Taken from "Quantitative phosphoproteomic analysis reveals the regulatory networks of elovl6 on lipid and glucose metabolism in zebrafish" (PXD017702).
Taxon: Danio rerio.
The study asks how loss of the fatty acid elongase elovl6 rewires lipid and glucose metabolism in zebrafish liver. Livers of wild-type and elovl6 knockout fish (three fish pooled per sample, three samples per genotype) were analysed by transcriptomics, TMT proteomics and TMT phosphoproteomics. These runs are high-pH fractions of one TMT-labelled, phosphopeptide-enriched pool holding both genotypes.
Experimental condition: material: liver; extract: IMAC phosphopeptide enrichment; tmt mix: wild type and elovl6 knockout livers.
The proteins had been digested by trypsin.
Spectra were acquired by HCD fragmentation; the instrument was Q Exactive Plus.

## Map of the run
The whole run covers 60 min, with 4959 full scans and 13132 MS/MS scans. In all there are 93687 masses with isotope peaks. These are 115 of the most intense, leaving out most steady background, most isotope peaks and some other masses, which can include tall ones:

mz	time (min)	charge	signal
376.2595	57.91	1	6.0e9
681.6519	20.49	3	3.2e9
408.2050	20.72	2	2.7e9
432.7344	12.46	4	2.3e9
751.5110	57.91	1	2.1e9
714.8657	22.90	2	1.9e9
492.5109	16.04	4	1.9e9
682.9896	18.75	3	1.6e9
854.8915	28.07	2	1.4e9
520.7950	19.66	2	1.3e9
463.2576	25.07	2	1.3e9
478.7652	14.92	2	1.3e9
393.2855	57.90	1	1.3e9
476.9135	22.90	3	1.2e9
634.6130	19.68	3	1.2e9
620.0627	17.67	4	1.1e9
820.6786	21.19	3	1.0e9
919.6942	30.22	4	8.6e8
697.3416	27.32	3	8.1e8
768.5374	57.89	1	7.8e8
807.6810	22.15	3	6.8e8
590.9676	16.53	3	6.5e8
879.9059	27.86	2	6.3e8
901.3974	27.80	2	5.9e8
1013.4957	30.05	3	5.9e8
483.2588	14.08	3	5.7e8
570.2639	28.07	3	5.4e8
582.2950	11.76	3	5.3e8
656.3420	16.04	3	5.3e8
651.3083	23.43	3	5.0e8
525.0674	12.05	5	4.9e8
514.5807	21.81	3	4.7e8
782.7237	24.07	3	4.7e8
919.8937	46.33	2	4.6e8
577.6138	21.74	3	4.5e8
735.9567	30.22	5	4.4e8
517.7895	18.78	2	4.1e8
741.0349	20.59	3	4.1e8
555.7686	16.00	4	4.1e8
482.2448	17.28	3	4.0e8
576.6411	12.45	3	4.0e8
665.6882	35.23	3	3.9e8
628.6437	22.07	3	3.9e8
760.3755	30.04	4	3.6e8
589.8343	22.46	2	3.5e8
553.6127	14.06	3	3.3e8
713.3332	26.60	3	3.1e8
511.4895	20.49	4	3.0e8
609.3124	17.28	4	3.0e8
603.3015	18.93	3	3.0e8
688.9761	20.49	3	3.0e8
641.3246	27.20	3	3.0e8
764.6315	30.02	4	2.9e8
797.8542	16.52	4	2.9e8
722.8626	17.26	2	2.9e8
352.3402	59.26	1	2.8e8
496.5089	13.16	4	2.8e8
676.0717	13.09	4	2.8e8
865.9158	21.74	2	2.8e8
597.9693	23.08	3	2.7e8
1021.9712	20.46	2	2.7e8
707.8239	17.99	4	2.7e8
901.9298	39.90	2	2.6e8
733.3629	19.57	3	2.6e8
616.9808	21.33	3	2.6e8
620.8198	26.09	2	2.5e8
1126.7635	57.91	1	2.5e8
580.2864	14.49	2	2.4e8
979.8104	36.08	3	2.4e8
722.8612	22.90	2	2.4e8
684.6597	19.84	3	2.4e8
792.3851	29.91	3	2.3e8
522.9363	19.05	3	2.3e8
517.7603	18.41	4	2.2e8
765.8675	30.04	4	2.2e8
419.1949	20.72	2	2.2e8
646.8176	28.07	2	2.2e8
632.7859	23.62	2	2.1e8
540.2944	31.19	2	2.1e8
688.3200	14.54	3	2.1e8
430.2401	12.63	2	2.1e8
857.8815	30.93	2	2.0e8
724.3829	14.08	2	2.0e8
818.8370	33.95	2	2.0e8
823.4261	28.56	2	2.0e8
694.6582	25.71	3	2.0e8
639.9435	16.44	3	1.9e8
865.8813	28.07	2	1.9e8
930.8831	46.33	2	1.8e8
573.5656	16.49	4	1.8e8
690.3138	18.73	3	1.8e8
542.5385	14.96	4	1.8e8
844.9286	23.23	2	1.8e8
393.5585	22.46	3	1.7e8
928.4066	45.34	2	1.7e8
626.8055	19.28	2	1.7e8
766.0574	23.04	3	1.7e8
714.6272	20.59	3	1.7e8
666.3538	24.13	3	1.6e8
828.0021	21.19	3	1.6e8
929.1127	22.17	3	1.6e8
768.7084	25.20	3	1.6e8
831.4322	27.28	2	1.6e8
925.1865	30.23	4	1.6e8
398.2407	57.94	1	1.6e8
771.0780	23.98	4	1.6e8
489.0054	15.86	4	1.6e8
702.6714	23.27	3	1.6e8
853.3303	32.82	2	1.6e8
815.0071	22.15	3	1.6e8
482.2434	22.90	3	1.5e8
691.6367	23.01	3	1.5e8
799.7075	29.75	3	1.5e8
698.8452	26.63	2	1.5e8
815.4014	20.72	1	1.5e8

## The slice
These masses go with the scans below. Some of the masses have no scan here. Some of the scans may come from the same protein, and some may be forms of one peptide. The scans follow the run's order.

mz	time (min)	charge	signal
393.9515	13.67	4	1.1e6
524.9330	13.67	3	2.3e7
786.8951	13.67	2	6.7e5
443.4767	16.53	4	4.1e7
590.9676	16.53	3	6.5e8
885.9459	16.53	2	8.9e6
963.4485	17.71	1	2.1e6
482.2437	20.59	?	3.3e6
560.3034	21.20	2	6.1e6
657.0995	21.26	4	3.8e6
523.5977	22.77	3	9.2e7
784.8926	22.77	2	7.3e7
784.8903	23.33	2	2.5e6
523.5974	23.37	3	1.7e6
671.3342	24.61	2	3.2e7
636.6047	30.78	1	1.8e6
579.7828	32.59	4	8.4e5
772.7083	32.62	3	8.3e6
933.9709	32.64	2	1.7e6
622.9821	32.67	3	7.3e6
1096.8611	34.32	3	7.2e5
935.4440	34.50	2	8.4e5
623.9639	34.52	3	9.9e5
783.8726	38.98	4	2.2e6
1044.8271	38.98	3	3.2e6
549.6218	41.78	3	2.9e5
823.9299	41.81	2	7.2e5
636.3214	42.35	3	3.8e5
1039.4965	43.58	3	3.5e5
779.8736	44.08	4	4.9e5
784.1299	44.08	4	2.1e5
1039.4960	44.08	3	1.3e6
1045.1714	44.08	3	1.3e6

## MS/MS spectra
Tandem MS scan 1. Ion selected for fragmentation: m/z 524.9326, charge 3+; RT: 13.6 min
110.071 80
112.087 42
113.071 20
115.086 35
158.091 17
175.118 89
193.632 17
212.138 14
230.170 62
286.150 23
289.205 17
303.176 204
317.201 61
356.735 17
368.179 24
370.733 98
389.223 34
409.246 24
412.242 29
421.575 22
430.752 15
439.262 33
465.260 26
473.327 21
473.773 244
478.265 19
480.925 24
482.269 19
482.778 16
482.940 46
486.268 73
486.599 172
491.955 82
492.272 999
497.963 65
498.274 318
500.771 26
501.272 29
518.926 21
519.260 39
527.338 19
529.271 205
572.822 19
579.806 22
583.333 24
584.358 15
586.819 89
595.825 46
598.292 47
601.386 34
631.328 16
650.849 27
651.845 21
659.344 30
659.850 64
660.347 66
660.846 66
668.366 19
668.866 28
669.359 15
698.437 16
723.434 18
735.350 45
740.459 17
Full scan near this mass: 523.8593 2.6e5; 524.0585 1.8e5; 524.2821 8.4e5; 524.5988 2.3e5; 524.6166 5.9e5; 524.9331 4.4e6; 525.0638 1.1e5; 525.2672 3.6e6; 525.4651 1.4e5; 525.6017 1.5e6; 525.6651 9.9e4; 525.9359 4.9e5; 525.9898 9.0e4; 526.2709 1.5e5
Best match: [+229.1629]-SPLGRHS[+79.9663]PEQR (99%)
Ions assigned: {"110.071": "immonium H", "112.087": "immonium R-NH3", "158.091": "y1-NH3", "175.118": "y1", "230.170": "tag ion", "286.150": "y2-NH3", "289.205": "a1", "303.176": "y2", "317.201": "b1", "368.179": "y6-H3PO4++", "370.733": "b5++", "430.752": "b6-NH3++", "439.262": "b6++", "473.773": "b7-H3PO4++", "492.272": "precursor-H3PO4+++", "518.926": "precursor-H2O+++", "519.260": "precursor-NH3+++", "527.338": "b3", "529.271": "y4", "579.806": "y10-H3PO4++", "584.358": "b4", "586.819": "b9-H3PO4++", "598.292": "y5-H3PO4", "650.849": "b10-H3PO4++", "723.434": "b5-NH3", "735.350": "y6-H3PO4", "740.459": "b5"}

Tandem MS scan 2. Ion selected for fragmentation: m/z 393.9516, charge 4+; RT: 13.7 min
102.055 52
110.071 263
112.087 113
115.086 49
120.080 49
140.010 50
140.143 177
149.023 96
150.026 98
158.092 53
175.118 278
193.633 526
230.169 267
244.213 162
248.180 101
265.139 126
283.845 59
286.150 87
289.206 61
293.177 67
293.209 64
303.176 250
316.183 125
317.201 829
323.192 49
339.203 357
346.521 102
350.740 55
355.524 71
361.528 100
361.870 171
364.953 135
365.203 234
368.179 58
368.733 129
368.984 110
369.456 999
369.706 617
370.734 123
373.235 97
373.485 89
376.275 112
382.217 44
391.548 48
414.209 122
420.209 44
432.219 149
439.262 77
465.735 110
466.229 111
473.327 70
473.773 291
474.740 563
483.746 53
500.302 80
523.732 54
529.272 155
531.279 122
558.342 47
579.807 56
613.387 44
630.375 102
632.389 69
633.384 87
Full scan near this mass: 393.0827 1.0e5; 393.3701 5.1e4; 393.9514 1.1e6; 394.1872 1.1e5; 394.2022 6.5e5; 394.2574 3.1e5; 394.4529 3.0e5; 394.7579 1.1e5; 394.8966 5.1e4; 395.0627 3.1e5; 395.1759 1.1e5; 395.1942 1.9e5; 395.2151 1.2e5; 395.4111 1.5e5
The same neutral mass as scan 1, in a different charge state and at about the same time. Recurring here: that scan's b1, b5++, b6++, y1, y2 and y4.
Best match: [+229.1629]-SPLGRHS[+79.9663]PEQR (99%)
Ions assigned: {"102.055": "immonium E", "110.071": "immonium H", "112.087": "immonium R-NH3", "158.092": "y1-NH3", "175.118": "y1", "230.169": "tag ion", "265.139": "y4++", "286.150": "y2-NH3", "289.206": "a1", "293.177": "b6+++", "303.176": "y2", "317.201": "b1", "368.179": "y6-H3PO4++", "369.456": "precursor-H3PO4++++", "369.706": "precursor-H3PO4++++ isotope", "370.734": "b5++", "414.209": "y3-H2O", "432.219": "y3", "439.262": "b6++", "473.773": "b7-H3PO4++", "474.740": "y8-H3PO4++", "523.732": "y8++", "529.272": "y4", "531.279": "y9-H3PO4++", "579.807": "y10-H3PO4++"}

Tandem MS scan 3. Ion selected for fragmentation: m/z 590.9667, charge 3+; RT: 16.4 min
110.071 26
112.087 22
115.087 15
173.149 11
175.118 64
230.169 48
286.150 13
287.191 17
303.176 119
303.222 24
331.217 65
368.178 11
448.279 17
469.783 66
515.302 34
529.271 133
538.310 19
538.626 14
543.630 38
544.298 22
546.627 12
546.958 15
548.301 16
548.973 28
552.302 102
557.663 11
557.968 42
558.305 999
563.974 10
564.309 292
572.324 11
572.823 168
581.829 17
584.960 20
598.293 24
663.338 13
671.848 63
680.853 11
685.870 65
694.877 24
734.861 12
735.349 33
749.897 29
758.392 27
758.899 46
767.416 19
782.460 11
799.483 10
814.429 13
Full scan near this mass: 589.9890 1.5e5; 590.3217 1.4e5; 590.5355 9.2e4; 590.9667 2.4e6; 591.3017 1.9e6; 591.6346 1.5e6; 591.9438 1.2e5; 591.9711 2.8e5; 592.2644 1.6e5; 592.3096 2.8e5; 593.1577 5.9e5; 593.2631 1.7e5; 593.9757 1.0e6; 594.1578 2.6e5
Relative to scan 2, the neutral mass is about 198.10 Da heavier. Shared peaks include that scan's y1, y2 and y4. Shifted by that mass, divided by the ion's charge: that scan's b1 to 515.302 (b3 here), b5++ to 469.783 (b7++ here), b6++ to 538.310 (b8++ here).
Best match: [+229.1629]-TPSPLGRHS[+79.9663]PEQR (99%)
Ions assigned: {"110.071": "immonium H", "112.087": "immonium R-NH3", "175.118": "y1", "230.169": "tag ion", "286.150": "y2-NH3", "303.176": "y2", "303.222": "a1", "331.217": "b1", "368.178": "y6-H3PO4++", "469.783": "b7++", "515.302": "b3", "529.271": "y4", "538.310": "b8++", "558.305": "precursor-H3PO4+++", "572.823": "b9-H3PO4++", "584.960": "precursor-H2O+++", "598.293": "y5-H3PO4", "671.848": "y12-H3PO4++", "685.870": "b11-H3PO4++", "734.861": "b11++", "735.349": "y6-H3PO4", "749.897": "b12-H3PO4++", "782.460": "b6"}

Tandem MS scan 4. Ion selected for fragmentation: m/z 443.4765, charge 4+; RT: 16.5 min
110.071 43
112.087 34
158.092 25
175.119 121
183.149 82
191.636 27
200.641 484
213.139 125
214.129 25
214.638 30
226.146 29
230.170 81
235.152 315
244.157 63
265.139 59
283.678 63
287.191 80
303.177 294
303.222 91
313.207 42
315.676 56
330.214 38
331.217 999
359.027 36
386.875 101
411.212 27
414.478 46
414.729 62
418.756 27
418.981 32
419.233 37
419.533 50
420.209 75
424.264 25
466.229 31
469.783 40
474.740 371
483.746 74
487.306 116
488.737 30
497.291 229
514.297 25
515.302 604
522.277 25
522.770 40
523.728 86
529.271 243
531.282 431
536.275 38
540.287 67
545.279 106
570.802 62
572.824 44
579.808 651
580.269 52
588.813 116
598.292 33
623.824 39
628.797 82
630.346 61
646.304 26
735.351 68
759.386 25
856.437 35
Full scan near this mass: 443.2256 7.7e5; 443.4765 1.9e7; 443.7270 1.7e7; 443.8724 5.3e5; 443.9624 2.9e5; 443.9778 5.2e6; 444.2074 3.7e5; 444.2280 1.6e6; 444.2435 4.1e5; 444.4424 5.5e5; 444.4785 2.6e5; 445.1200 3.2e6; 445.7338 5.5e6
Same neutral mass as scan 3, at another charge and at about the same time. Shared peaks include scan 3's b1, b3, b7++, y1, y2 and y4.
Best match: [+229.1629]-TPSPLGRHS[+79.9663]PEQR (99%)
Ions assigned: {"110.071": "immonium H", "112.087": "immonium R-NH3", "158.092": "y1-NH3", "175.119": "y1", "214.129": "GR internal", "230.170": "tag ion", "265.139": "y4++", "303.177": "y2", "303.222": "a1", "331.217": "b1", "418.981": "precursor-H3PO4++++", "419.233": "precursor-H3PO4++++ isotope", "419.533": "y10+++", "424.264": "PLGR internal", "469.783": "b7++", "474.740": "y8-H3PO4++", "487.306": "a3", "497.291": "b3-H2O", "515.302": "b3", "523.728": "y8++", "529.271": "y4", "531.282": "y9-H3PO4++", "572.824": "b9-H3PO4++", "579.808": "y10-H3PO4++", "580.269": "y9++", "598.292": "y5-H3PO4", "628.797": "y10++", "735.351": "y6-H3PO4"}

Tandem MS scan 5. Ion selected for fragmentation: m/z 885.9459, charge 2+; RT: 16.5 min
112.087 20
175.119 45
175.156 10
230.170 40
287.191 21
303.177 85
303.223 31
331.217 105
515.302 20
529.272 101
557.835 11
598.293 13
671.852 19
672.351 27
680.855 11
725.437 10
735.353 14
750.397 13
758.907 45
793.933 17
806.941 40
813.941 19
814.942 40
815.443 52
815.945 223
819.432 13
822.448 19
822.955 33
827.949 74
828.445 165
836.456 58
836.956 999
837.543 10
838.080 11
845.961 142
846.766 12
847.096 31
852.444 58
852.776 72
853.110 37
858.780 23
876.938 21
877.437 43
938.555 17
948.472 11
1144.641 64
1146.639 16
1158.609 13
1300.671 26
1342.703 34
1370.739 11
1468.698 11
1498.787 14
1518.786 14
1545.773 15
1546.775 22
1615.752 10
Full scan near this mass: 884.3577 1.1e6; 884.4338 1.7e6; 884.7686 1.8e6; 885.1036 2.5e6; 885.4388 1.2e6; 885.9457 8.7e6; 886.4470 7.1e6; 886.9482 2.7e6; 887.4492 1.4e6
The same neutral mass as scan 4, at another charge and at about the same time. Shared peaks include scan 4's b1, b3, y1, y2 and y4.
Best match: [+229.1629]-TPSPLGRHS[+79.9663]PEQR (99%)
Ions assigned: {"112.087": "immonium R-NH3", "175.119": "y1", "230.170": "tag ion", "303.177": "y2", "303.223": "a1", "331.217": "b1", "515.302": "b3", "529.272": "y4", "598.293": "y5-H3PO4", "671.852": "y12-H3PO4++", "672.351": "y12-H3PO4++ isotope", "725.437": "b5", "735.353": "y6-H3PO4", "836.956": "precursor-H3PO4++", "876.938": "precursor-H2O++", "877.437": "precursor-NH3++", "938.555": "b7", "948.472": "y8-H3PO4", "1144.641": "b9-H3PO4", "1158.609": "y10-H3PO4", "1342.703": "y12-H3PO4", "1370.739": "b11-H3PO4", "1498.787": "b12-H3PO4"}

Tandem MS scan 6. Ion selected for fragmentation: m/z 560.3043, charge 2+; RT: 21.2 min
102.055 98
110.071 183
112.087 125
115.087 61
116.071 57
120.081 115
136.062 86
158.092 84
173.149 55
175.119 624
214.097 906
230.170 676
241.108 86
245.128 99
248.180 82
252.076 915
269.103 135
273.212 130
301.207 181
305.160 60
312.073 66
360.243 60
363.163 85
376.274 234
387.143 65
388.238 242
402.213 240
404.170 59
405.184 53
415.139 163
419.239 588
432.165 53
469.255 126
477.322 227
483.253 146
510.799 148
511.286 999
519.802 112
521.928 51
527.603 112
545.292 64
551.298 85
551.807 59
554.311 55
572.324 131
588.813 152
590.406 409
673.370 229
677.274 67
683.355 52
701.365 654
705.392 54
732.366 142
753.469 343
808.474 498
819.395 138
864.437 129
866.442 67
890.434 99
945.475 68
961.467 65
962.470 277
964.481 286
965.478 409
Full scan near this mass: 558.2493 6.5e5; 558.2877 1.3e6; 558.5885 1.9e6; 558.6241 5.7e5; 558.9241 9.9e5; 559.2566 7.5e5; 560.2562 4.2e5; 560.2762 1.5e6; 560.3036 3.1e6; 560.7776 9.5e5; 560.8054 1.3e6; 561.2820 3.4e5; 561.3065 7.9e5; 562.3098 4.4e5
Best match: [+229.1629]-ASPSEPFR (99%)
Ions assigned: {"102.055": "immonium E", "112.087": "immonium R-NH3", "120.081": "immonium F", "158.092": "y1-NH3", "175.119": "y1", "230.170": "tag ion", "273.212": "a1", "301.207": "b1", "305.160": "y2-NH3", "360.243": "a2", "388.238": "b2", "402.213": "y3-NH3", "419.239": "y3", "551.298": "precursor-H2O++", "554.311": "b4-H2O", "572.324": "b4", "673.370": "a5", "683.355": "b5-H2O", "701.365": "b5", "732.366": "y6", "819.395": "y7"}

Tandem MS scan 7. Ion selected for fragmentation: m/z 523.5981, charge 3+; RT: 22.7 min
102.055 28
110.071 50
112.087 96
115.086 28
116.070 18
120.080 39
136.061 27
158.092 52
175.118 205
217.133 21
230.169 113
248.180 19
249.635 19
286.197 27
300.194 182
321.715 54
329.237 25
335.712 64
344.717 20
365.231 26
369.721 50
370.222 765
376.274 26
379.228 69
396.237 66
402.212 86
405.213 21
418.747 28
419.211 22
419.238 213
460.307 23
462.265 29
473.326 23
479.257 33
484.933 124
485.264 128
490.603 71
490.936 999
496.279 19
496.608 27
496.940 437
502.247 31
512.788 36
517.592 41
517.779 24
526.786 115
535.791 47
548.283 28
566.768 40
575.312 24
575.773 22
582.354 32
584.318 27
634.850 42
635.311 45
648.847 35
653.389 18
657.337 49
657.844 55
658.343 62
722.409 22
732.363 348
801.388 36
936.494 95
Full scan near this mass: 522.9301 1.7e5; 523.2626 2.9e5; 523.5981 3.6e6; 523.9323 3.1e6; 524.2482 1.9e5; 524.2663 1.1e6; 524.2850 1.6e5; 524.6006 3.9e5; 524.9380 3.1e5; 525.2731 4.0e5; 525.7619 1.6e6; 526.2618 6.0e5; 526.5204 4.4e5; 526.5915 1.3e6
Relative to scan 6, the neutral mass is about 449.18 Da heavier. The peaks in common include scan 6's y1, y3 and y6.
Best match: [+229.1629]-VNRAS[+79.9663]PSEPFR (99%)
Ions assigned: {"102.055": "immonium E", "112.087": "immonium R-NH3", "120.080": "immonium F", "158.092": "y1-NH3", "175.118": "y1", "230.169": "tag ion", "300.194": "b3++", "329.237": "b1", "335.712": "b4++", "370.222": "b5-H3PO4++", "402.212": "y3-NH3", "418.747": "b6-H3PO4++", "419.211": "b5++", "419.238": "y3", "462.265": "b7-H3PO4++", "490.936": "precursor-H3PO4+++", "502.247": "b7-H2O++", "517.592": "precursor-H2O+++", "526.786": "b8-H3PO4++", "548.283": "y4", "566.768": "b8-H2O++", "575.312": "b9-H3PO4++", "575.773": "b8++", "582.354": "b3-NH3", "635.311": "y5", "648.847": "b10-H3PO4++", "653.389": "b4-NH3", "732.363": "y6", "801.388": "y7-H3PO4"}

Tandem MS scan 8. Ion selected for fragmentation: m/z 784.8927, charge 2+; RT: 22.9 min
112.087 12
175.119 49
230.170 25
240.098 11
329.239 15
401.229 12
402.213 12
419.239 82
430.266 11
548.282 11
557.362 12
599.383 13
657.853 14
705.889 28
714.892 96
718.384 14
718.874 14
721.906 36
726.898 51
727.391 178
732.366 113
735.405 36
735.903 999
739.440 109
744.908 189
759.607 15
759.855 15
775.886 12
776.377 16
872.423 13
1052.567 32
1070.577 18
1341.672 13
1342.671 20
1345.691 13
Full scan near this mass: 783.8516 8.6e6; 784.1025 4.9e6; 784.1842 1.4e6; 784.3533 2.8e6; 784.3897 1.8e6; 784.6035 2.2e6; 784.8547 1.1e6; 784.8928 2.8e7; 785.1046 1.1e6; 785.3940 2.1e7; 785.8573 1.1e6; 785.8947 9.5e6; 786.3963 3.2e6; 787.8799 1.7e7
The same neutral mass as scan 7, at another charge and at about the same time. Shared peaks include scan 7's b1, y1, y3, y4 and y6.
Best match: [+229.1629]-VNRAS[+79.9663]PSEPFR (99%)
Ions assigned: {"112.087": "immonium R-NH3", "175.119": "y1", "230.170": "tag ion", "329.239": "b1", "401.229": "y3-H2O", "402.213": "y3-NH3", "419.239": "y3", "548.282": "y4", "599.383": "b3", "732.366": "y6", "735.903": "precursor-H3PO4++", "739.440": "b5-H3PO4", "775.886": "precursor-H2O++", "776.377": "precursor-NH3++", "872.423": "y8-H3PO4", "1052.567": "b8-H3PO4"}

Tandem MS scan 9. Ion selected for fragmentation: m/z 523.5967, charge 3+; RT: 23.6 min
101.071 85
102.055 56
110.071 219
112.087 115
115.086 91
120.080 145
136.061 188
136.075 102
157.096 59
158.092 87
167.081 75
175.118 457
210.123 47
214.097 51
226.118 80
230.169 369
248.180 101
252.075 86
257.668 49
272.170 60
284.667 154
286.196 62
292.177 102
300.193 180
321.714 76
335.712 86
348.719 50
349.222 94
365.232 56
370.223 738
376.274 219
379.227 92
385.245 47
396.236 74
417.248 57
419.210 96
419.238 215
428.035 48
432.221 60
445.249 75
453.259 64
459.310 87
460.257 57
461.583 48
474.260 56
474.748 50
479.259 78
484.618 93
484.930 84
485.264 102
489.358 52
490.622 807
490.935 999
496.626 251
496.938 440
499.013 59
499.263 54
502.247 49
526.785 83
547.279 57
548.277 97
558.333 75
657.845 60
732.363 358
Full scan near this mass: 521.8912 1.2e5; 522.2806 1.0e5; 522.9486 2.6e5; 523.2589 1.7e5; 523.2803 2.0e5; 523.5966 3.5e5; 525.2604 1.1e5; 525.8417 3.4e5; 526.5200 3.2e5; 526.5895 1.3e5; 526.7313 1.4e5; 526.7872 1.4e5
The same neutral mass as scan 8, in a different charge state. Shared peaks include scan 8's y1, y3, y4 and y6.
Best match: [+229.1629]-VNRAS[+79.9663]PSEPFR (95%)
Ions assigned: {"102.055": "immonium E", "112.087": "immonium R-NH3", "120.080": "immonium F", "158.092": "y1-NH3", "175.118": "y1", "210.123": "y3++", "230.169": "tag ion", "300.193": "b3++", "335.712": "b4++", "370.223": "b5-H3PO4++", "419.210": "b5++", "419.238": "y3", "490.935": "precursor-H3PO4+++", "502.247": "b7-H2O++", "526.785": "b8-H3PO4++", "548.277": "y4", "732.363": "y6"}

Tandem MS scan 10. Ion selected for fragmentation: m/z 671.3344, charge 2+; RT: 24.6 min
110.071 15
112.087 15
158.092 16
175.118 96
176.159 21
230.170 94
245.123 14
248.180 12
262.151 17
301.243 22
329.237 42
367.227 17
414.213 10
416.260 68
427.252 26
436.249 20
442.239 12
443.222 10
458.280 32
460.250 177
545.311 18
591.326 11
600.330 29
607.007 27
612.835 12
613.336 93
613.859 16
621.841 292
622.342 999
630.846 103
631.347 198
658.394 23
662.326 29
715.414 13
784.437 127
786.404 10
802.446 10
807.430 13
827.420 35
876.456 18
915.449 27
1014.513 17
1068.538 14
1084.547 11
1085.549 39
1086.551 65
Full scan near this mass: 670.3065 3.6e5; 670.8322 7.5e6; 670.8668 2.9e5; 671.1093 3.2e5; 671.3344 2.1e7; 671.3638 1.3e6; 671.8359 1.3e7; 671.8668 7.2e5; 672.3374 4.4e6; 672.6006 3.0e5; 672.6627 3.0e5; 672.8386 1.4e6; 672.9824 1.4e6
Best match: [+229.1629]-VESLGS[+79.9663]PTSR (99%)
Ions assigned: {"112.087": "immonium R-NH3", "158.092": "y1-NH3", "175.118": "y1", "230.170": "tag ion", "245.123": "y2-NH3", "262.151": "y2", "301.243": "a1", "329.237": "b1", "442.239": "y4-H2O", "443.222": "y4-NH3", "458.280": "b2", "460.250": "y4", "545.311": "b3", "622.342": "precursor-H3PO4++", "658.394": "b4", "662.326": "precursor-H2O++", "715.414": "b5", "784.437": "b6-H3PO4", "786.404": "y8-H3PO4", "915.449": "y9-H3PO4"}

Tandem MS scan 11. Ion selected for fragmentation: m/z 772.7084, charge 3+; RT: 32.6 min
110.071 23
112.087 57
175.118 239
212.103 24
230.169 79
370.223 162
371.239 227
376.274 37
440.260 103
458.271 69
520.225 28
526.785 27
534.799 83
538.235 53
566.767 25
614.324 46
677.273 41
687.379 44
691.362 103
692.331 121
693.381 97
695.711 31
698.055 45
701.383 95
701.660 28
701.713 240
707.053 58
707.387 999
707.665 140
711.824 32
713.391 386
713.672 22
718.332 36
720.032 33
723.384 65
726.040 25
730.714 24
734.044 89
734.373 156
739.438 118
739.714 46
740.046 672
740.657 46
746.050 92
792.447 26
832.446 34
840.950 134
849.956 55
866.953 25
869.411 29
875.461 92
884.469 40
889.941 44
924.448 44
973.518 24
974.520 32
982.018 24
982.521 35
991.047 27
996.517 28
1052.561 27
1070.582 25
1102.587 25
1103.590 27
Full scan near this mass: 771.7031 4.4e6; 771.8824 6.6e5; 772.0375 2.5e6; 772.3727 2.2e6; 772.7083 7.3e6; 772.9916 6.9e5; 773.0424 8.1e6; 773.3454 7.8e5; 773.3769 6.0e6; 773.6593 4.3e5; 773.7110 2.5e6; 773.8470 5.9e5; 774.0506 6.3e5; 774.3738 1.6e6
Best match: [+229.1629]-VNRAS[+79.9663]PSEPFRIDS[+79.9663]PVR (90%)
Ions assigned: {"112.087": "immonium R-NH3", "175.118": "y1", "230.169": "tag ion", "370.223": "b5-H3PO4++", "371.239": "y3", "440.260": "y4-H3PO4", "520.225": "y4-H2O", "526.785": "b8-H3PO4++", "534.799": "y9-H3PO4++", "538.235": "y4", "566.767": "b8-H2O++", "691.362": "y12-H3PO4++", "739.438": "b5-H3PO4", "740.046": "precursor-H3PO4+++", "840.950": "b13-H3PO4++", "889.941": "b13++", "924.448": "b14-H3PO4++", "1052.561": "b8-H3PO4"}

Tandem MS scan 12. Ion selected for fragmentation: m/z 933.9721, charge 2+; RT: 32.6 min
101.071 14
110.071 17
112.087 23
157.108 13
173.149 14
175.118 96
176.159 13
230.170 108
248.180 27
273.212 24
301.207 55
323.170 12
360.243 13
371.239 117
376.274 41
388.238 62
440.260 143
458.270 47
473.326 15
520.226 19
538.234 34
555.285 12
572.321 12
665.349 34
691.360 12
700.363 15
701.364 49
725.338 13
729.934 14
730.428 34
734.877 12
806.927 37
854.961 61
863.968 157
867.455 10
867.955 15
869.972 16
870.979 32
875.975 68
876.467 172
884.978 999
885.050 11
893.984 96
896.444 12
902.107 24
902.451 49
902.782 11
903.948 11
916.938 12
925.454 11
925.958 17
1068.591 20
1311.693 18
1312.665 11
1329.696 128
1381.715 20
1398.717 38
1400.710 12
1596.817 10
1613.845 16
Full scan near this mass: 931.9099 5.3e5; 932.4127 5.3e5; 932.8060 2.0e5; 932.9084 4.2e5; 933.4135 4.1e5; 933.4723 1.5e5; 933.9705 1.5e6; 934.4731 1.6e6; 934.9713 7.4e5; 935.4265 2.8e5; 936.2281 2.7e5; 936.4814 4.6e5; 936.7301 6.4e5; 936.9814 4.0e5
Compared with scan 11, the neutral mass is about 449.17 Da lighter. Shared peaks include scan 11's y1, y3 and y4. Moved by the same mass, divided by the ion's charge: that scan's b13++ to 665.349 (b10++ here).
Best match: [+229.1629]-ASPSEPFRIDS[+79.9663]PVR (99%)
Ions assigned: {"112.087": "immonium R-NH3", "157.108": "y1-H2O", "175.118": "y1", "230.170": "tag ion", "273.212": "a1", "301.207": "b1", "360.243": "a2", "371.239": "y3", "388.238": "b2", "440.260": "y4-H3PO4", "520.226": "y4-H2O", "538.234": "y4", "555.285": "y5-H3PO4", "572.321": "b4", "665.349": "b10++", "691.360": "y12-H3PO4++", "701.364": "b5", "734.877": "y13-H3PO4++", "884.978": "precursor-H3PO4++", "925.454": "precursor-NH3++", "925.958": "precursor-NH3++ isotope", "1068.591": "y9-H3PO4", "1311.693": "b10-H2O", "1312.665": "b10-NH3", "1329.696": "b10", "1381.715": "y12-H3PO4", "1398.717": "b11-H3PO4"}

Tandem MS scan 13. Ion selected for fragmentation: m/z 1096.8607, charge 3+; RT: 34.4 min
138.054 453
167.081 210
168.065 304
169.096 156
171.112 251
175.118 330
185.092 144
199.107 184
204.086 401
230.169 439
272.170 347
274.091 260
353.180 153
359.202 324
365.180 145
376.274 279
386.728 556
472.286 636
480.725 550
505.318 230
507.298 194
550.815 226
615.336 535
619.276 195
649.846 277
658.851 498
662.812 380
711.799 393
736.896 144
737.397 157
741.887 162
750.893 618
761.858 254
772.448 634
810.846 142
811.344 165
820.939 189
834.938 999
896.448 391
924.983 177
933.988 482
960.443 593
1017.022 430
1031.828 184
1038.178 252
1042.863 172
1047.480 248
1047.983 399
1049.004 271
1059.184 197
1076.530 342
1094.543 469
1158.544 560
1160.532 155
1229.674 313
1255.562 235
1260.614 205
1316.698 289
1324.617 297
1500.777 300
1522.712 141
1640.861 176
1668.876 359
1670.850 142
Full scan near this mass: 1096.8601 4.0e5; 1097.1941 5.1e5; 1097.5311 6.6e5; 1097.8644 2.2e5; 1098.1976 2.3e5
Best match: [+229.1629]-RGTLDQLSESPSPAPTPS[+79.9663]PTPM[+15.9949]EDISPR (98%)
Ions assigned: {"167.081": "SP-H2O internal", "169.096": "PA internal", "171.112": "PT-CO internal", "175.118": "y1", "185.092": "SP internal", "199.107": "PT internal", "230.169": "tag ion", "272.170": "y2", "353.180": "PSPA internal", "359.202": "y3", "386.728": "b5++", "472.286": "y4", "480.725": "y8++", "507.298": "b7++", "550.815": "b8++", "615.336": "b9++", "649.846": "b10-H2O++", "658.851": "b10++", "662.812": "y12-H3PO4++", "711.799": "y12++", "741.887": "b12-H2O++", "750.893": "b12++", "761.858": "y14-H3PO4++", "772.448": "b5", "810.846": "y14++", "811.344": "y14++ isotope", "834.938": "b14++", "896.448": "y8-CH4SO", "924.983": "b16-H2O++", "933.988": "b16++", "960.443": "y8", "1017.022": "b18-H3PO4++", "1094.543": "y10-CH4SO", "1158.544": "y10", "1229.674": "b9", "1316.698": "b10", "1324.617": "y12-H3PO4", "1500.777": "b12", "1522.712": "y14-H3PO4", "1668.876": "b14"}

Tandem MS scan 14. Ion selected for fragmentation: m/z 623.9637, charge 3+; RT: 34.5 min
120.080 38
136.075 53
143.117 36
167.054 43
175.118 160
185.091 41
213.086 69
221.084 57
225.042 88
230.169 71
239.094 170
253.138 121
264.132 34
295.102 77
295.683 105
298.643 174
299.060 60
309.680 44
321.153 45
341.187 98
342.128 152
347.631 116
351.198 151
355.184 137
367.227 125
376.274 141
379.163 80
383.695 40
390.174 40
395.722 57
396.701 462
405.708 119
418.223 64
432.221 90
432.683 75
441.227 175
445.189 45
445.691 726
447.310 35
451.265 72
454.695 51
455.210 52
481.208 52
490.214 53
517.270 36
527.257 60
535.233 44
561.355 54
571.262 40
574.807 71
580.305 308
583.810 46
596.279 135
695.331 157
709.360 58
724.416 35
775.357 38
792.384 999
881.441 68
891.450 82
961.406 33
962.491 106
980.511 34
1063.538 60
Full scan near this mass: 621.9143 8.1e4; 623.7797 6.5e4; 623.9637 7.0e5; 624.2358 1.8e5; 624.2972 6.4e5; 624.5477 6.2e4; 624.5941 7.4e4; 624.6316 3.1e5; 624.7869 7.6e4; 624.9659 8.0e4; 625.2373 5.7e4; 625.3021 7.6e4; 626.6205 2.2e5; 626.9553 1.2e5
Best match: [+229.1629]-HC[+57.0215]S[+79.9663]LTAVPDEIYR (99%)
Ions assigned: {"136.075": "immonium Y", "175.118": "y1", "185.091": "PD-CO internal", "213.086": "PD internal", "230.169": "tag ion", "264.132": "b2++", "298.643": "b3-H3PO4++", "321.153": "y2-NH3", "342.128": "PDE internal", "347.631": "b3++", "355.184": "b4-H3PO4++", "367.227": "b1", "405.708": "b5-H3PO4++", "441.227": "b6-H3PO4++", "445.691": "b5-H2O++", "451.265": "y3", "454.695": "b5++", "455.210": "PDEI internal", "481.208": "b6-H2O++", "490.214": "b6++", "527.257": "b2", "580.305": "y4", "596.279": "b3-H3PO4", "695.331": "y5", "709.360": "b4-H3PO4", "775.357": "y6-NH3", "792.384": "y6", "881.441": "b6-H3PO4", "891.450": "y7", "961.406": "b6-H2O", "962.491": "y8", "980.511": "b7-H3PO4", "1063.538": "y9"}

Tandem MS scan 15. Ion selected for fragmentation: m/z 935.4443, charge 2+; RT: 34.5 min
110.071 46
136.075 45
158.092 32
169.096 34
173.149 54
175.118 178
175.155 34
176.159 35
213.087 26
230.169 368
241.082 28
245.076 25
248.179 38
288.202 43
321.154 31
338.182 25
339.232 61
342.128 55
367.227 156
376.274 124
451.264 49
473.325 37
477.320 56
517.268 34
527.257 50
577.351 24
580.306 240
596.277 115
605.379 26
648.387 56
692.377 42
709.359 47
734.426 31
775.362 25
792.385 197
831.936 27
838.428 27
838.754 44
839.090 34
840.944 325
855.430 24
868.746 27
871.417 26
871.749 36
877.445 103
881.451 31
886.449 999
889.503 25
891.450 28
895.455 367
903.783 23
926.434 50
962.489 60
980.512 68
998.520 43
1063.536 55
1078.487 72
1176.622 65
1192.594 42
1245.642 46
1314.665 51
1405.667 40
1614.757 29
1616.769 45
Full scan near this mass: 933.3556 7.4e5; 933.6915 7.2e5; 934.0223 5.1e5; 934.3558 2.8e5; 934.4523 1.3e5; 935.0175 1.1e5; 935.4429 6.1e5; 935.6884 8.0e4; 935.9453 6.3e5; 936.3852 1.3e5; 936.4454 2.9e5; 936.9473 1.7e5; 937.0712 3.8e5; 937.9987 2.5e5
The same neutral mass as scan 14, at another charge and at about the same time. The peaks in common include scan 14's b2, y1, y3, y4, y6, y7, y8 and y9.
Best match: [+229.1629]-HC[+57.0215]S[+79.9663]LTAVPDEIYR (99%)
Ions assigned: {"110.071": "immonium H", "136.075": "immonium Y", "158.092": "y1-NH3", "175.118": "y1", "213.087": "PD internal", "230.169": "tag ion", "245.076": "DE internal", "321.154": "y2-NH3", "338.182": "y2", "339.232": "a1", "342.128": "PDE internal", "367.227": "b1", "451.264": "y3", "527.257": "b2", "580.306": "y4", "596.277": "b3-H3PO4", "709.359": "b4-H3PO4", "775.362": "y6-NH3", "792.385": "y6", "881.451": "b6-H3PO4", "886.449": "precursor-H3PO4++", "891.450": "y7", "926.434": "precursor-H2O++", "962.489": "y8", "980.512": "b7-H3PO4", "1063.536": "y9", "1078.487": "b7", "1176.622": "y10", "1192.594": "b9-H3PO4", "1245.642": "y11-H3PO4", "1405.667": "y12-H3PO4"}

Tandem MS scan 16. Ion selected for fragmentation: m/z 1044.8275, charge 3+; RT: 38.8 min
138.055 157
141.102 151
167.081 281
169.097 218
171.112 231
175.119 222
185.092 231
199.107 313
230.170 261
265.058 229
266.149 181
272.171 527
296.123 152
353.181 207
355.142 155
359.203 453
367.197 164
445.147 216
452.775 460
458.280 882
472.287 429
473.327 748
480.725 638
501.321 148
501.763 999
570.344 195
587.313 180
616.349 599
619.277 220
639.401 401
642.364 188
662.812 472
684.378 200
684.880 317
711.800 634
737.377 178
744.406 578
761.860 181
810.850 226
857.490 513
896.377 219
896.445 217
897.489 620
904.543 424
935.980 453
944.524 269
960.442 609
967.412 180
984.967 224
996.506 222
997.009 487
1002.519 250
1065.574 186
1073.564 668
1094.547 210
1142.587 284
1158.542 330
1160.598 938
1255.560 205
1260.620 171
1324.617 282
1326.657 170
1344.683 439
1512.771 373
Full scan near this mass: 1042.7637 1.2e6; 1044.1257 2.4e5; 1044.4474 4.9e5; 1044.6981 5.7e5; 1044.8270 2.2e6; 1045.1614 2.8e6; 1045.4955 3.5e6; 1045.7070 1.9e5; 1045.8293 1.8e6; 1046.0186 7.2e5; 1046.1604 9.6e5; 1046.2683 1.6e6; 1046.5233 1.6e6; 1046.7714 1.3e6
Compared with scan 13, this peptide measures about 156.10 Da lighter. Recurring here: scan 13's y2, y3, y4, y8, y8++, y10, y12++ and y14++. Shifted by that mass: scan 13's b5 to 616.349 (b4 here), b9 to 1073.564 (b8 here), b10 to 1160.598 (b9 here), b12 to 1344.683 (b11 here), b14 to 1512.771 (b13 here).
Best match: [+229.1629]-GTLDQLSESPSPAPTPS[+79.9663]PTPM[+15.9949]EDISPR (95%)
Ions assigned: {"141.102": "PA-CO internal", "167.081": "SP-H2O internal", "169.097": "PA internal", "171.112": "PT-CO internal", "175.119": "y1", "185.092": "SP internal", "199.107": "PT internal", "230.170": "tag ion", "265.058": "PS[+79.9663] internal", "266.149": "PAP internal", "272.171": "y2", "353.181": "PSPA internal", "359.203": "y3", "367.197": "PAPT internal", "472.287": "y4", "473.327": "a3", "480.725": "y8++", "501.321": "b3", "587.313": "y5", "616.349": "b4", "662.812": "y12-H3PO4++", "711.800": "y12++", "744.406": "b5", "761.860": "y14-H3PO4++", "810.850": "y14++", "857.490": "b6", "896.445": "y8-CH4SO", "944.524": "b7", "960.442": "y8", "1073.564": "b8", "1094.547": "y10-CH4SO", "1142.587": "b9-H2O", "1158.542": "y10", "1160.598": "b9", "1324.617": "y12-H3PO4", "1344.683": "b11", "1512.771": "b13"}

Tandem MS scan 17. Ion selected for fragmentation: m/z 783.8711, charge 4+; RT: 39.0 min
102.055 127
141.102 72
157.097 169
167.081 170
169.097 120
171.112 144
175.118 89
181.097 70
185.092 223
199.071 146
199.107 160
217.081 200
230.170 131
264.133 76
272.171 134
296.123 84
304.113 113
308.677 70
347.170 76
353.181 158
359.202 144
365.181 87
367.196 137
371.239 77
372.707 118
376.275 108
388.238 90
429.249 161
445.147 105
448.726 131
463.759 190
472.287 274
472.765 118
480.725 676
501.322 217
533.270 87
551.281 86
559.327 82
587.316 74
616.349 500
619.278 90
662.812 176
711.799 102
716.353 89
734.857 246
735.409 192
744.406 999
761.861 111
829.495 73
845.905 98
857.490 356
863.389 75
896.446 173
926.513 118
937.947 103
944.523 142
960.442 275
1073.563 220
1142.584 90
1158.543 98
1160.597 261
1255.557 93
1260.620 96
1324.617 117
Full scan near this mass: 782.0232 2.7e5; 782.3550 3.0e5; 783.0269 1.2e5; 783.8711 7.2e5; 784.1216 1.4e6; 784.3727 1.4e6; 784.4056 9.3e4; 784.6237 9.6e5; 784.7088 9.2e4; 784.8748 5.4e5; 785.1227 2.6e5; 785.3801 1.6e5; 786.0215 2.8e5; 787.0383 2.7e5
Same neutral mass as scan 16, in a different charge state and at about the same time. The peaks in common include that scan's y2, y3, y4, y5, y8, y8++, y10 and y12++.
Best match: [+229.1629]-GTLDQLSESPSPAPTPS[+79.9663]PTPM[+15.9949]EDISPR (95%)
Ions assigned: {"102.055": "immonium E", "141.102": "PA-CO internal", "157.097": "SP-CO internal", "167.081": "SP-H2O internal", "169.097": "PA internal", "171.112": "PT-CO internal", "175.118": "y1", "181.097": "PT-H2O internal", "185.092": "SP internal", "199.071": "SE-H2O internal", "199.107": "PT internal", "217.081": "SE internal", "230.170": "tag ion", "272.171": "y2", "304.113": "SES internal", "353.181": "PSPA internal", "359.202": "y3", "367.196": "PAPT internal", "388.238": "b2", "448.726": "y8-CH4SO++", "472.287": "y4", "480.725": "y8++", "501.322": "b3", "551.281": "PSPAPT internal", "587.316": "y5", "616.349": "b4", "662.812": "y12-H3PO4++", "711.799": "y12++", "716.353": "y6", "744.406": "b5", "761.861": "y14-H3PO4++", "829.495": "a6", "845.905": "y16-H3PO4++", "857.490": "b6", "863.389": "y7", "896.446": "y8-CH4SO", "926.513": "b7-H2O", "937.947": "y18-H3PO4++", "944.523": "b7", "960.442": "y8", "1073.563": "b8", "1142.584": "b9-H2O", "1158.543": "y10", "1160.597": "b9", "1324.617": "y12-H3PO4"}

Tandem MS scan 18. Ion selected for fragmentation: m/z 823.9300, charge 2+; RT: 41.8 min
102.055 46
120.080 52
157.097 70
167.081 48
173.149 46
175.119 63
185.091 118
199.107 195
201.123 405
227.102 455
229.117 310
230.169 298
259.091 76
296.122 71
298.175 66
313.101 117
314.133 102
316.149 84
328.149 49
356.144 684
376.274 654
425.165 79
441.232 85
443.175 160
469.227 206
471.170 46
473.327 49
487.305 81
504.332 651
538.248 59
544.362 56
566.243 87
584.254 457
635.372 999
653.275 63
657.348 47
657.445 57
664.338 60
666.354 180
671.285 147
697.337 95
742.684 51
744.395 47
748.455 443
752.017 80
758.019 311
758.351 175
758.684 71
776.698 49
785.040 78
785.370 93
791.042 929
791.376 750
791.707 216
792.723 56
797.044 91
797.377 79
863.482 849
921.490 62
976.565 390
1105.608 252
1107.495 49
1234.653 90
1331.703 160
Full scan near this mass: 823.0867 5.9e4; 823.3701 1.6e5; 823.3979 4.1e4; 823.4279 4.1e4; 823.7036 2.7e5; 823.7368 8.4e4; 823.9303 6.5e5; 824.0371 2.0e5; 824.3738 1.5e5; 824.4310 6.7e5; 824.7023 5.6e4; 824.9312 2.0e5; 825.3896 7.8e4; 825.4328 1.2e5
Best match: DLSPEEIDIMQK[+229.1629] (99%)
Ions assigned: {"102.055": "immonium E", "157.097": "SP-CO internal", "167.081": "SP-H2O internal", "185.091": "SP internal", "199.107": "PE-CO internal", "201.123": "a2", "227.102": "PE internal", "229.117": "b2", "230.169": "tag ion", "259.091": "EE internal", "296.122": "SPE-H2O internal", "298.175": "LSP internal", "314.133": "SPE internal", "316.149": "b3", "356.144": "PEE internal", "376.274": "y1", "443.175": "SPEE internal", "469.227": "PEEI internal", "487.305": "y2-NH3", "504.332": "y2", "584.254": "PEEID internal", "635.372": "y3", "653.275": "b6-H2O", "657.348": "y9-H2O++", "666.354": "y9++", "671.285": "b6", "697.337": "PEEIDI internal", "748.455": "y4", "863.482": "y5", "976.565": "y6", "1105.608": "y7", "1234.653": "y8", "1331.703": "y9"}

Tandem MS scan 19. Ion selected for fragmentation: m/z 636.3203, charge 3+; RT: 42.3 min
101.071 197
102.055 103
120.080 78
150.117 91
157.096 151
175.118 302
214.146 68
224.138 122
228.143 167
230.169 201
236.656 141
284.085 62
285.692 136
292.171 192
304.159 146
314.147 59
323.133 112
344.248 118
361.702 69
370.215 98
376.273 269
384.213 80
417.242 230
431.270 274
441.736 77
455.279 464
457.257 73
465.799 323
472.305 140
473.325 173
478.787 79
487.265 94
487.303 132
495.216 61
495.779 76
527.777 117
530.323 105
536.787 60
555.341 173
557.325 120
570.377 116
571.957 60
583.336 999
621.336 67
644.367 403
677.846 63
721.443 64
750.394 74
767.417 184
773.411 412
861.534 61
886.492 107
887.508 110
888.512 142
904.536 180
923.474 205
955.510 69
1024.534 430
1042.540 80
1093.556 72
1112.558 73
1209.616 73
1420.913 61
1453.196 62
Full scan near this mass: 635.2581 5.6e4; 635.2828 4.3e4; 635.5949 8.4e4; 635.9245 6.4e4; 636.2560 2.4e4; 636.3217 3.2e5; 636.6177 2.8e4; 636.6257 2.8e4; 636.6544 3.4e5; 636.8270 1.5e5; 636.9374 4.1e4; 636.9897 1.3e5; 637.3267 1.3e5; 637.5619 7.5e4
Best match: [+229.1629]-PQQPSSS[+79.9663]LENLLER (70%); alternatively [+229.1629]-PQQPSS[+79.9663]SLENLLER (25%)
Ions assigned (top candidate): {"101.071": "immonium Q", "102.055": "immonium E", "175.118": "y1", "230.169": "tag ion", "304.159": "y2", "417.242": "y3", "455.279": "b2", "530.323": "y4", "555.341": "a3", "583.336": "b3", "644.367": "y5", "677.846": "y12-H3PO4++", "750.394": "b5-NH3", "767.417": "b5", "773.411": "y6", "886.492": "y7", "923.474": "b7-H3PO4", "955.510": "y8-H3PO4", "1042.540": "y9-H3PO4"}

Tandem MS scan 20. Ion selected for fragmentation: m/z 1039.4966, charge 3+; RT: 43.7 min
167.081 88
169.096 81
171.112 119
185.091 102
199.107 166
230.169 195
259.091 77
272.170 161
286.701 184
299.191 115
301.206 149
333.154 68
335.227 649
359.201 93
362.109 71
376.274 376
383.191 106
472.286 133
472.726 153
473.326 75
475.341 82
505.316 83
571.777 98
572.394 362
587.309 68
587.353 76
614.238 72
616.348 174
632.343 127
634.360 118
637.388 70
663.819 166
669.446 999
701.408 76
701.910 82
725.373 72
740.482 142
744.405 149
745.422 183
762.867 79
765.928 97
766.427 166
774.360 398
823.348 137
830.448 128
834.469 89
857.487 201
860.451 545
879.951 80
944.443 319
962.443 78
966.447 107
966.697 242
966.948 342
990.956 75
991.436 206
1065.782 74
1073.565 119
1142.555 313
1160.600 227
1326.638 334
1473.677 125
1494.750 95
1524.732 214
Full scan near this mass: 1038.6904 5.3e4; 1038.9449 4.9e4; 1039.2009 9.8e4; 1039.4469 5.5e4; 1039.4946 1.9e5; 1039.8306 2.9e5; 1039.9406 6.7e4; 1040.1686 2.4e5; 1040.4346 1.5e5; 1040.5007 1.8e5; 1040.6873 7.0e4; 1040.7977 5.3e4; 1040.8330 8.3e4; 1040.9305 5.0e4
Relative to scan 17, the neutral mass is about 15.99 Da lighter. The peaks in common include that scan's b5, b6, b8, b9, y2, y3, y4 and y5. Shifted by that mass, divided by the ion's charge: that scan's y8 to 944.443, y8++ to 472.726, y10 to 1142.555.
Best match: [+229.1629]-GTLDQLSESPS[+79.9663]PAPTPSPTPMEDISPR (85%); alternatively [+229.1629]-GTLDQLSES[+79.9663]PSPAPTPSPTPMEDISPR (10%)
Ions assigned (top candidate): {"230.169": "tag ion", "272.170": "y2", "359.201": "y3", "362.109": "PS[+79.9663]P internal", "383.191": "PTPS internal", "472.286": "y4", "472.726": "y8++", "473.326": "a3", "571.777": "y10++", "587.309": "y5", "616.348": "b4", "663.819": "y12++", "744.405": "b5", "762.867": "y14++", "857.487": "b6", "944.443": "y8", "1073.565": "b8", "1142.555": "y10", "1160.600": "b9", "1326.638": "y12", "1494.750": "b13-H3PO4", "1524.732": "y14"}

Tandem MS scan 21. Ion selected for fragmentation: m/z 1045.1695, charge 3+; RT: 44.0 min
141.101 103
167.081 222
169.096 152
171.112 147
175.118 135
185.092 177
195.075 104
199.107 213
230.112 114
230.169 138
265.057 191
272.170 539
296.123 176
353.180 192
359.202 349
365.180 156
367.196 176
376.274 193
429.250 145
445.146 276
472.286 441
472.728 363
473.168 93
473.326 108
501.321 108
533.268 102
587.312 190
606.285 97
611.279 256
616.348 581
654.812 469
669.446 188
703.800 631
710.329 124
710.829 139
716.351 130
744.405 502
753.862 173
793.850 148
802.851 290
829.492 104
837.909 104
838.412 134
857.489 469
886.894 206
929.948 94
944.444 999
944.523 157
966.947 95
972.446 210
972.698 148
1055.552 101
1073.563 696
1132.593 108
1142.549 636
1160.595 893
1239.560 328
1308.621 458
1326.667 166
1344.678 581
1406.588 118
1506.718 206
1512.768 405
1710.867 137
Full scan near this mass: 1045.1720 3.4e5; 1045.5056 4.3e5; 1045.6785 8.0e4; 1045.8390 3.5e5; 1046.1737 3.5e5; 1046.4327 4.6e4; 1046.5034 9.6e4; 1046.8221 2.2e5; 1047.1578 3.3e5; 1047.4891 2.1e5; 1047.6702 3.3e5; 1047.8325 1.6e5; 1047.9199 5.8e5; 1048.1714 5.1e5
Best match: [+229.1629]-GTLDQLSESPSP[+15.9949]APT[+79.9663]PSPTPMEDISPR selected as M+1 (90%); alternatively [+229.1629]-GTLDQLSESP[+15.9949]SPAPT[+79.9663]PSPTPMEDISPR selected as M+1 (5%)
Ions assigned (top candidate): {"141.101": "AP-CO internal", "167.081": "SP-H2O internal", "169.096": "AP internal", "171.112": "PT-CO internal", "175.118": "y1", "185.092": "SP internal", "199.107": "PT internal", "230.169": "tag ion", "272.170": "y2", "359.202": "y3", "472.286": "y4", "472.728": "y8++", "473.168": "PMED internal", "473.326": "a3", "501.321": "b3", "587.312": "y5", "606.285": "y11-H2O++", "611.279": "PSPTPM internal", "616.348": "b4", "654.812": "y12-H2O++", "716.351": "y6", "744.405": "b5", "753.862": "y14-H3PO4++", "793.850": "y14-H2O++", "802.851": "y14++", "829.492": "a6", "857.489": "b6", "944.444": "y8", "944.523": "b7", "1055.552": "b8-H2O", "1073.563": "b8", "1132.593": "a9", "1142.549": "y10", "1160.595": "b9", "1308.621": "y12-H2O", "1326.667": "b11-H2O", "1344.678": "b11", "1506.718": "y14-H3PO4"}

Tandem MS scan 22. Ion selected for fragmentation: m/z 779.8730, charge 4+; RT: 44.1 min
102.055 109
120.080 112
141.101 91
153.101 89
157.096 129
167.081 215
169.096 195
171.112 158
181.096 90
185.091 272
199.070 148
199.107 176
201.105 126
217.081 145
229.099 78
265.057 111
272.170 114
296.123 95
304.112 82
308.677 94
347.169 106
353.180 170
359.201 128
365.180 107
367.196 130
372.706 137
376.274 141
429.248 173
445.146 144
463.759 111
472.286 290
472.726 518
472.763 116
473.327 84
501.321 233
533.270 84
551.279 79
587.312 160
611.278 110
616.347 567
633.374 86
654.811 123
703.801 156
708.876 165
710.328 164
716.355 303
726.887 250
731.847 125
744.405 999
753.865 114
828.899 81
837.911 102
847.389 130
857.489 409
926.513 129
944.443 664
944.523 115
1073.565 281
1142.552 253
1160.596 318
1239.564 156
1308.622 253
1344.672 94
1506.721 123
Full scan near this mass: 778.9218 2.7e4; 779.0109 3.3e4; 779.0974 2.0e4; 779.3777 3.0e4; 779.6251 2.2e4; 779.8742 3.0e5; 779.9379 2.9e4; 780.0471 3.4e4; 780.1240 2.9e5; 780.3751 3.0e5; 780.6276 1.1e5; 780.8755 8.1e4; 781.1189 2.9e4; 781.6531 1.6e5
The same neutral mass as scan 20, at another charge and at about the same time. A modification may sit on another residue here, which would move the fragments between the two sites. The peaks in common include that scan's b9, y2, y3, y4, y5, y8, y8++ and y10.
Best match: [+229.1629]-GTLDQLSESPSPAPTPS[+79.9663]PTPMEDISPR (98%)
Ions assigned: {"102.055": "immonium E", "141.101": "PA-CO internal", "157.096": "SP-CO internal", "167.081": "SP-H2O internal", "169.096": "PA internal", "171.112": "PT-CO internal", "181.096": "PT-H2O internal", "185.091": "SP internal", "199.070": "SE-H2O internal", "199.107": "PT internal", "201.105": "PM-CO internal", "217.081": "SE internal", "229.099": "PM internal", "265.057": "PS[+79.9663] internal", "272.170": "y2", "304.112": "SES internal", "353.180": "PSPA internal", "359.201": "y3", "367.196": "PAPT internal", "472.286": "y4", "472.726": "y8++", "473.327": "a3", "501.321": "b3", "551.279": "PSPAPT internal", "587.312": "y5", "616.347": "b4", "654.811": "y12-H3PO4++", "703.801": "y12++", "716.355": "y6", "744.405": "b5", "753.865": "y14-H3PO4++", "837.911": "y16-H3PO4++", "847.389": "y7", "857.489": "b6", "926.513": "b7-H2O", "944.443": "y8", "944.523": "b7", "1073.565": "b8", "1142.552": "y10", "1160.596": "b9", "1308.622": "y12-H3PO4", "1344.672": "b11", "1506.721": "y14-H3PO4"}

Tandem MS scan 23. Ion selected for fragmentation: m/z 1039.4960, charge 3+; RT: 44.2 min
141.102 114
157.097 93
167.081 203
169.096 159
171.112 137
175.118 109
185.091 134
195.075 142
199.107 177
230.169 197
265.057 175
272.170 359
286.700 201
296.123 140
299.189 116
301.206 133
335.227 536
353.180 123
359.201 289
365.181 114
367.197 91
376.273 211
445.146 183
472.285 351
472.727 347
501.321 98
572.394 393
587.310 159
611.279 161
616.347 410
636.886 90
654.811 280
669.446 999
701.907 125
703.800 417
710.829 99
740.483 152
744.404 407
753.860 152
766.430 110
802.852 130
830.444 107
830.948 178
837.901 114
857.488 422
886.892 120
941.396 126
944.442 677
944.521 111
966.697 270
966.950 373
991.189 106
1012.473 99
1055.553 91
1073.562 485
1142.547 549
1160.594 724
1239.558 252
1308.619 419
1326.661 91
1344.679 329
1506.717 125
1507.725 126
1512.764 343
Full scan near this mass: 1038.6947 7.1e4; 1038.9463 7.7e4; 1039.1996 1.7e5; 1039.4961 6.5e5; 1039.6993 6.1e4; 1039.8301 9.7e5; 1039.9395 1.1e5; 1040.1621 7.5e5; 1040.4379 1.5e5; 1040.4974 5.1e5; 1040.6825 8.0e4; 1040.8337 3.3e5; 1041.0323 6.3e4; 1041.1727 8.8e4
The same precursor as scan 20. A modification may sit on another residue here, which would move the fragments between the two sites. Recurring here: that scan's b9, y2, y3, y4, y5, y8, y8++ and y10.
Best match: [+229.1629]-GTLDQLSESPSPAPTPS[+79.9663]PTPMEDISPR (98%)
Ions assigned: {"141.102": "PA-CO internal", "157.097": "SP-CO internal", "167.081": "SP-H2O internal", "169.096": "PA internal", "171.112": "PT-CO internal", "175.118": "y1", "185.091": "SP internal", "199.107": "PT internal", "230.169": "tag ion", "265.057": "PS[+79.9663] internal", "272.170": "y2", "353.180": "PSPA internal", "359.201": "y3", "367.197": "PAPT internal", "472.285": "y4", "472.727": "y8++", "501.321": "b3", "587.310": "y5", "616.347": "b4", "654.811": "y12-H3PO4++", "703.800": "y12++", "744.404": "b5", "753.860": "y14-H3PO4++", "802.852": "y14++", "837.901": "y16-H3PO4++", "857.488": "b6", "886.892": "y16++", "944.442": "y8", "944.521": "b7", "1055.553": "b8-H2O", "1073.562": "b8", "1142.547": "y10", "1160.594": "b9", "1308.619": "y12-H3PO4", "1326.661": "b11-H2O", "1344.679": "b11", "1506.717": "y14-H3PO4", "1507.725": "y14-H3PO4 isotope", "1512.764": "b13"}

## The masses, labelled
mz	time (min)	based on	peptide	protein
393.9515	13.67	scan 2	[+229.1629]-SPLGRHS[+79.9663]PEQR	scrib
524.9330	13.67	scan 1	[+229.1629]-SPLGRHS[+79.9663]PEQR	scrib
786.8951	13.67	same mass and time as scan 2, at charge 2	[+229.1629]-SPLGRHS[+79.9663]PEQR	scrib
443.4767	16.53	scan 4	[+229.1629]-TPSPLGRHS[+79.9663]PEQR	scrib
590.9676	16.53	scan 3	[+229.1629]-TPSPLGRHS[+79.9663]PEQR	scrib
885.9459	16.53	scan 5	[+229.1629]-TPSPLGRHS[+79.9663]PEQR	scrib
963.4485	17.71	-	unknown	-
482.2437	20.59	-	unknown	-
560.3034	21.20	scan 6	[+229.1629]-ASPSEPFR	scrib
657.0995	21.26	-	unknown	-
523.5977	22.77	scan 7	[+229.1629]-VNRAS[+79.9663]PSEPFR	scrib
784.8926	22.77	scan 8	[+229.1629]-VNRAS[+79.9663]PSEPFR	scrib
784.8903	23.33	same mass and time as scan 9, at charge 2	[+229.1629]-VNRAS[+79.9663]PSEPFR	scrib
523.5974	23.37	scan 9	[+229.1629]-VNRAS[+79.9663]PSEPFR	scrib
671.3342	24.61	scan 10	[+229.1629]-VESLGS[+79.9663]PTSR	scrib
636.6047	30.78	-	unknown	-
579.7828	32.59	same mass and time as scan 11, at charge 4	[+229.1629]-VNRAS[+79.9663]PSEPFRIDS[+79.9663]PVR	scrib
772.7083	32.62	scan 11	[+229.1629]-VNRAS[+79.9663]PSEPFRIDS[+79.9663]PVR	scrib
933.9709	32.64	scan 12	[+229.1629]-ASPSEPFRIDS[+79.9663]PVR	scrib
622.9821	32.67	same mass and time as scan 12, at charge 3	[+229.1629]-ASPSEPFRIDS[+79.9663]PVR	scrib
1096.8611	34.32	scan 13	[+229.1629]-RGTLDQLSESPSPAPTPS[+79.9663]PTPM[+15.9949]EDISPR	scrib
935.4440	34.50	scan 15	[+229.1629]-HC[+57.0215]S[+79.9663]LTAVPDEIYR	scrib
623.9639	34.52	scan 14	[+229.1629]-HC[+57.0215]S[+79.9663]LTAVPDEIYR	scrib
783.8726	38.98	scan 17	[+229.1629]-GTLDQLSESPSPAPTPS[+79.9663]PTPM[+15.9949]EDISPR	scrib
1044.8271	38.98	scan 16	[+229.1629]-GTLDQLSESPSPAPTPS[+79.9663]PTPM[+15.9949]EDISPR	scrib
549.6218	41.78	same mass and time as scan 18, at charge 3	DLSPEEIDIMQK[+229.1629]	scrib
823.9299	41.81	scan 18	DLSPEEIDIMQK[+229.1629]	scrib
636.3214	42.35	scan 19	[+229.1629]-PQQPSSS[+79.9663]LENLLER (site uncertain)	scrib
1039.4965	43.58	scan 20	[+229.1629]-GTLDQLSESPS[+79.9663]PAPTPSPTPMEDISPR (site uncertain)	scrib
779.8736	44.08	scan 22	[+229.1629]-GTLDQLSESPSPAPTPS[+79.9663]PTPMEDISPR	scrib
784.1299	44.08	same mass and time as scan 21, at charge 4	[+229.1629]-GTLDQLSESPSP[+15.9949]APT[+79.9663]PSPTPMEDISPR selected as M+1 (site uncertain)	scrib
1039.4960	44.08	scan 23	[+229.1629]-GTLDQLSESPSPAPTPS[+79.9663]PTPMEDISPR	scrib
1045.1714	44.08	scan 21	[+229.1629]-GTLDQLSESPSP[+15.9949]APT[+79.9663]PSPTPMEDISPR selected as M+1 (site uncertain)	scrib

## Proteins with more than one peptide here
- Scans 1, 2, 3, 4, 5, 6, 7, 8, 9, 10, 11, 12, 13, 14, 15, 16, 17, 18, 19, 20, 21, 22 and 23: 12 peptides of Protein scribble homolog (scrib, Q4H4B6). These scans cover residues 21-33, 417-430, 1231-1242, 1286-1302, 1388-1400, 1486-1495 and 1630-1657 of its 1724 residues.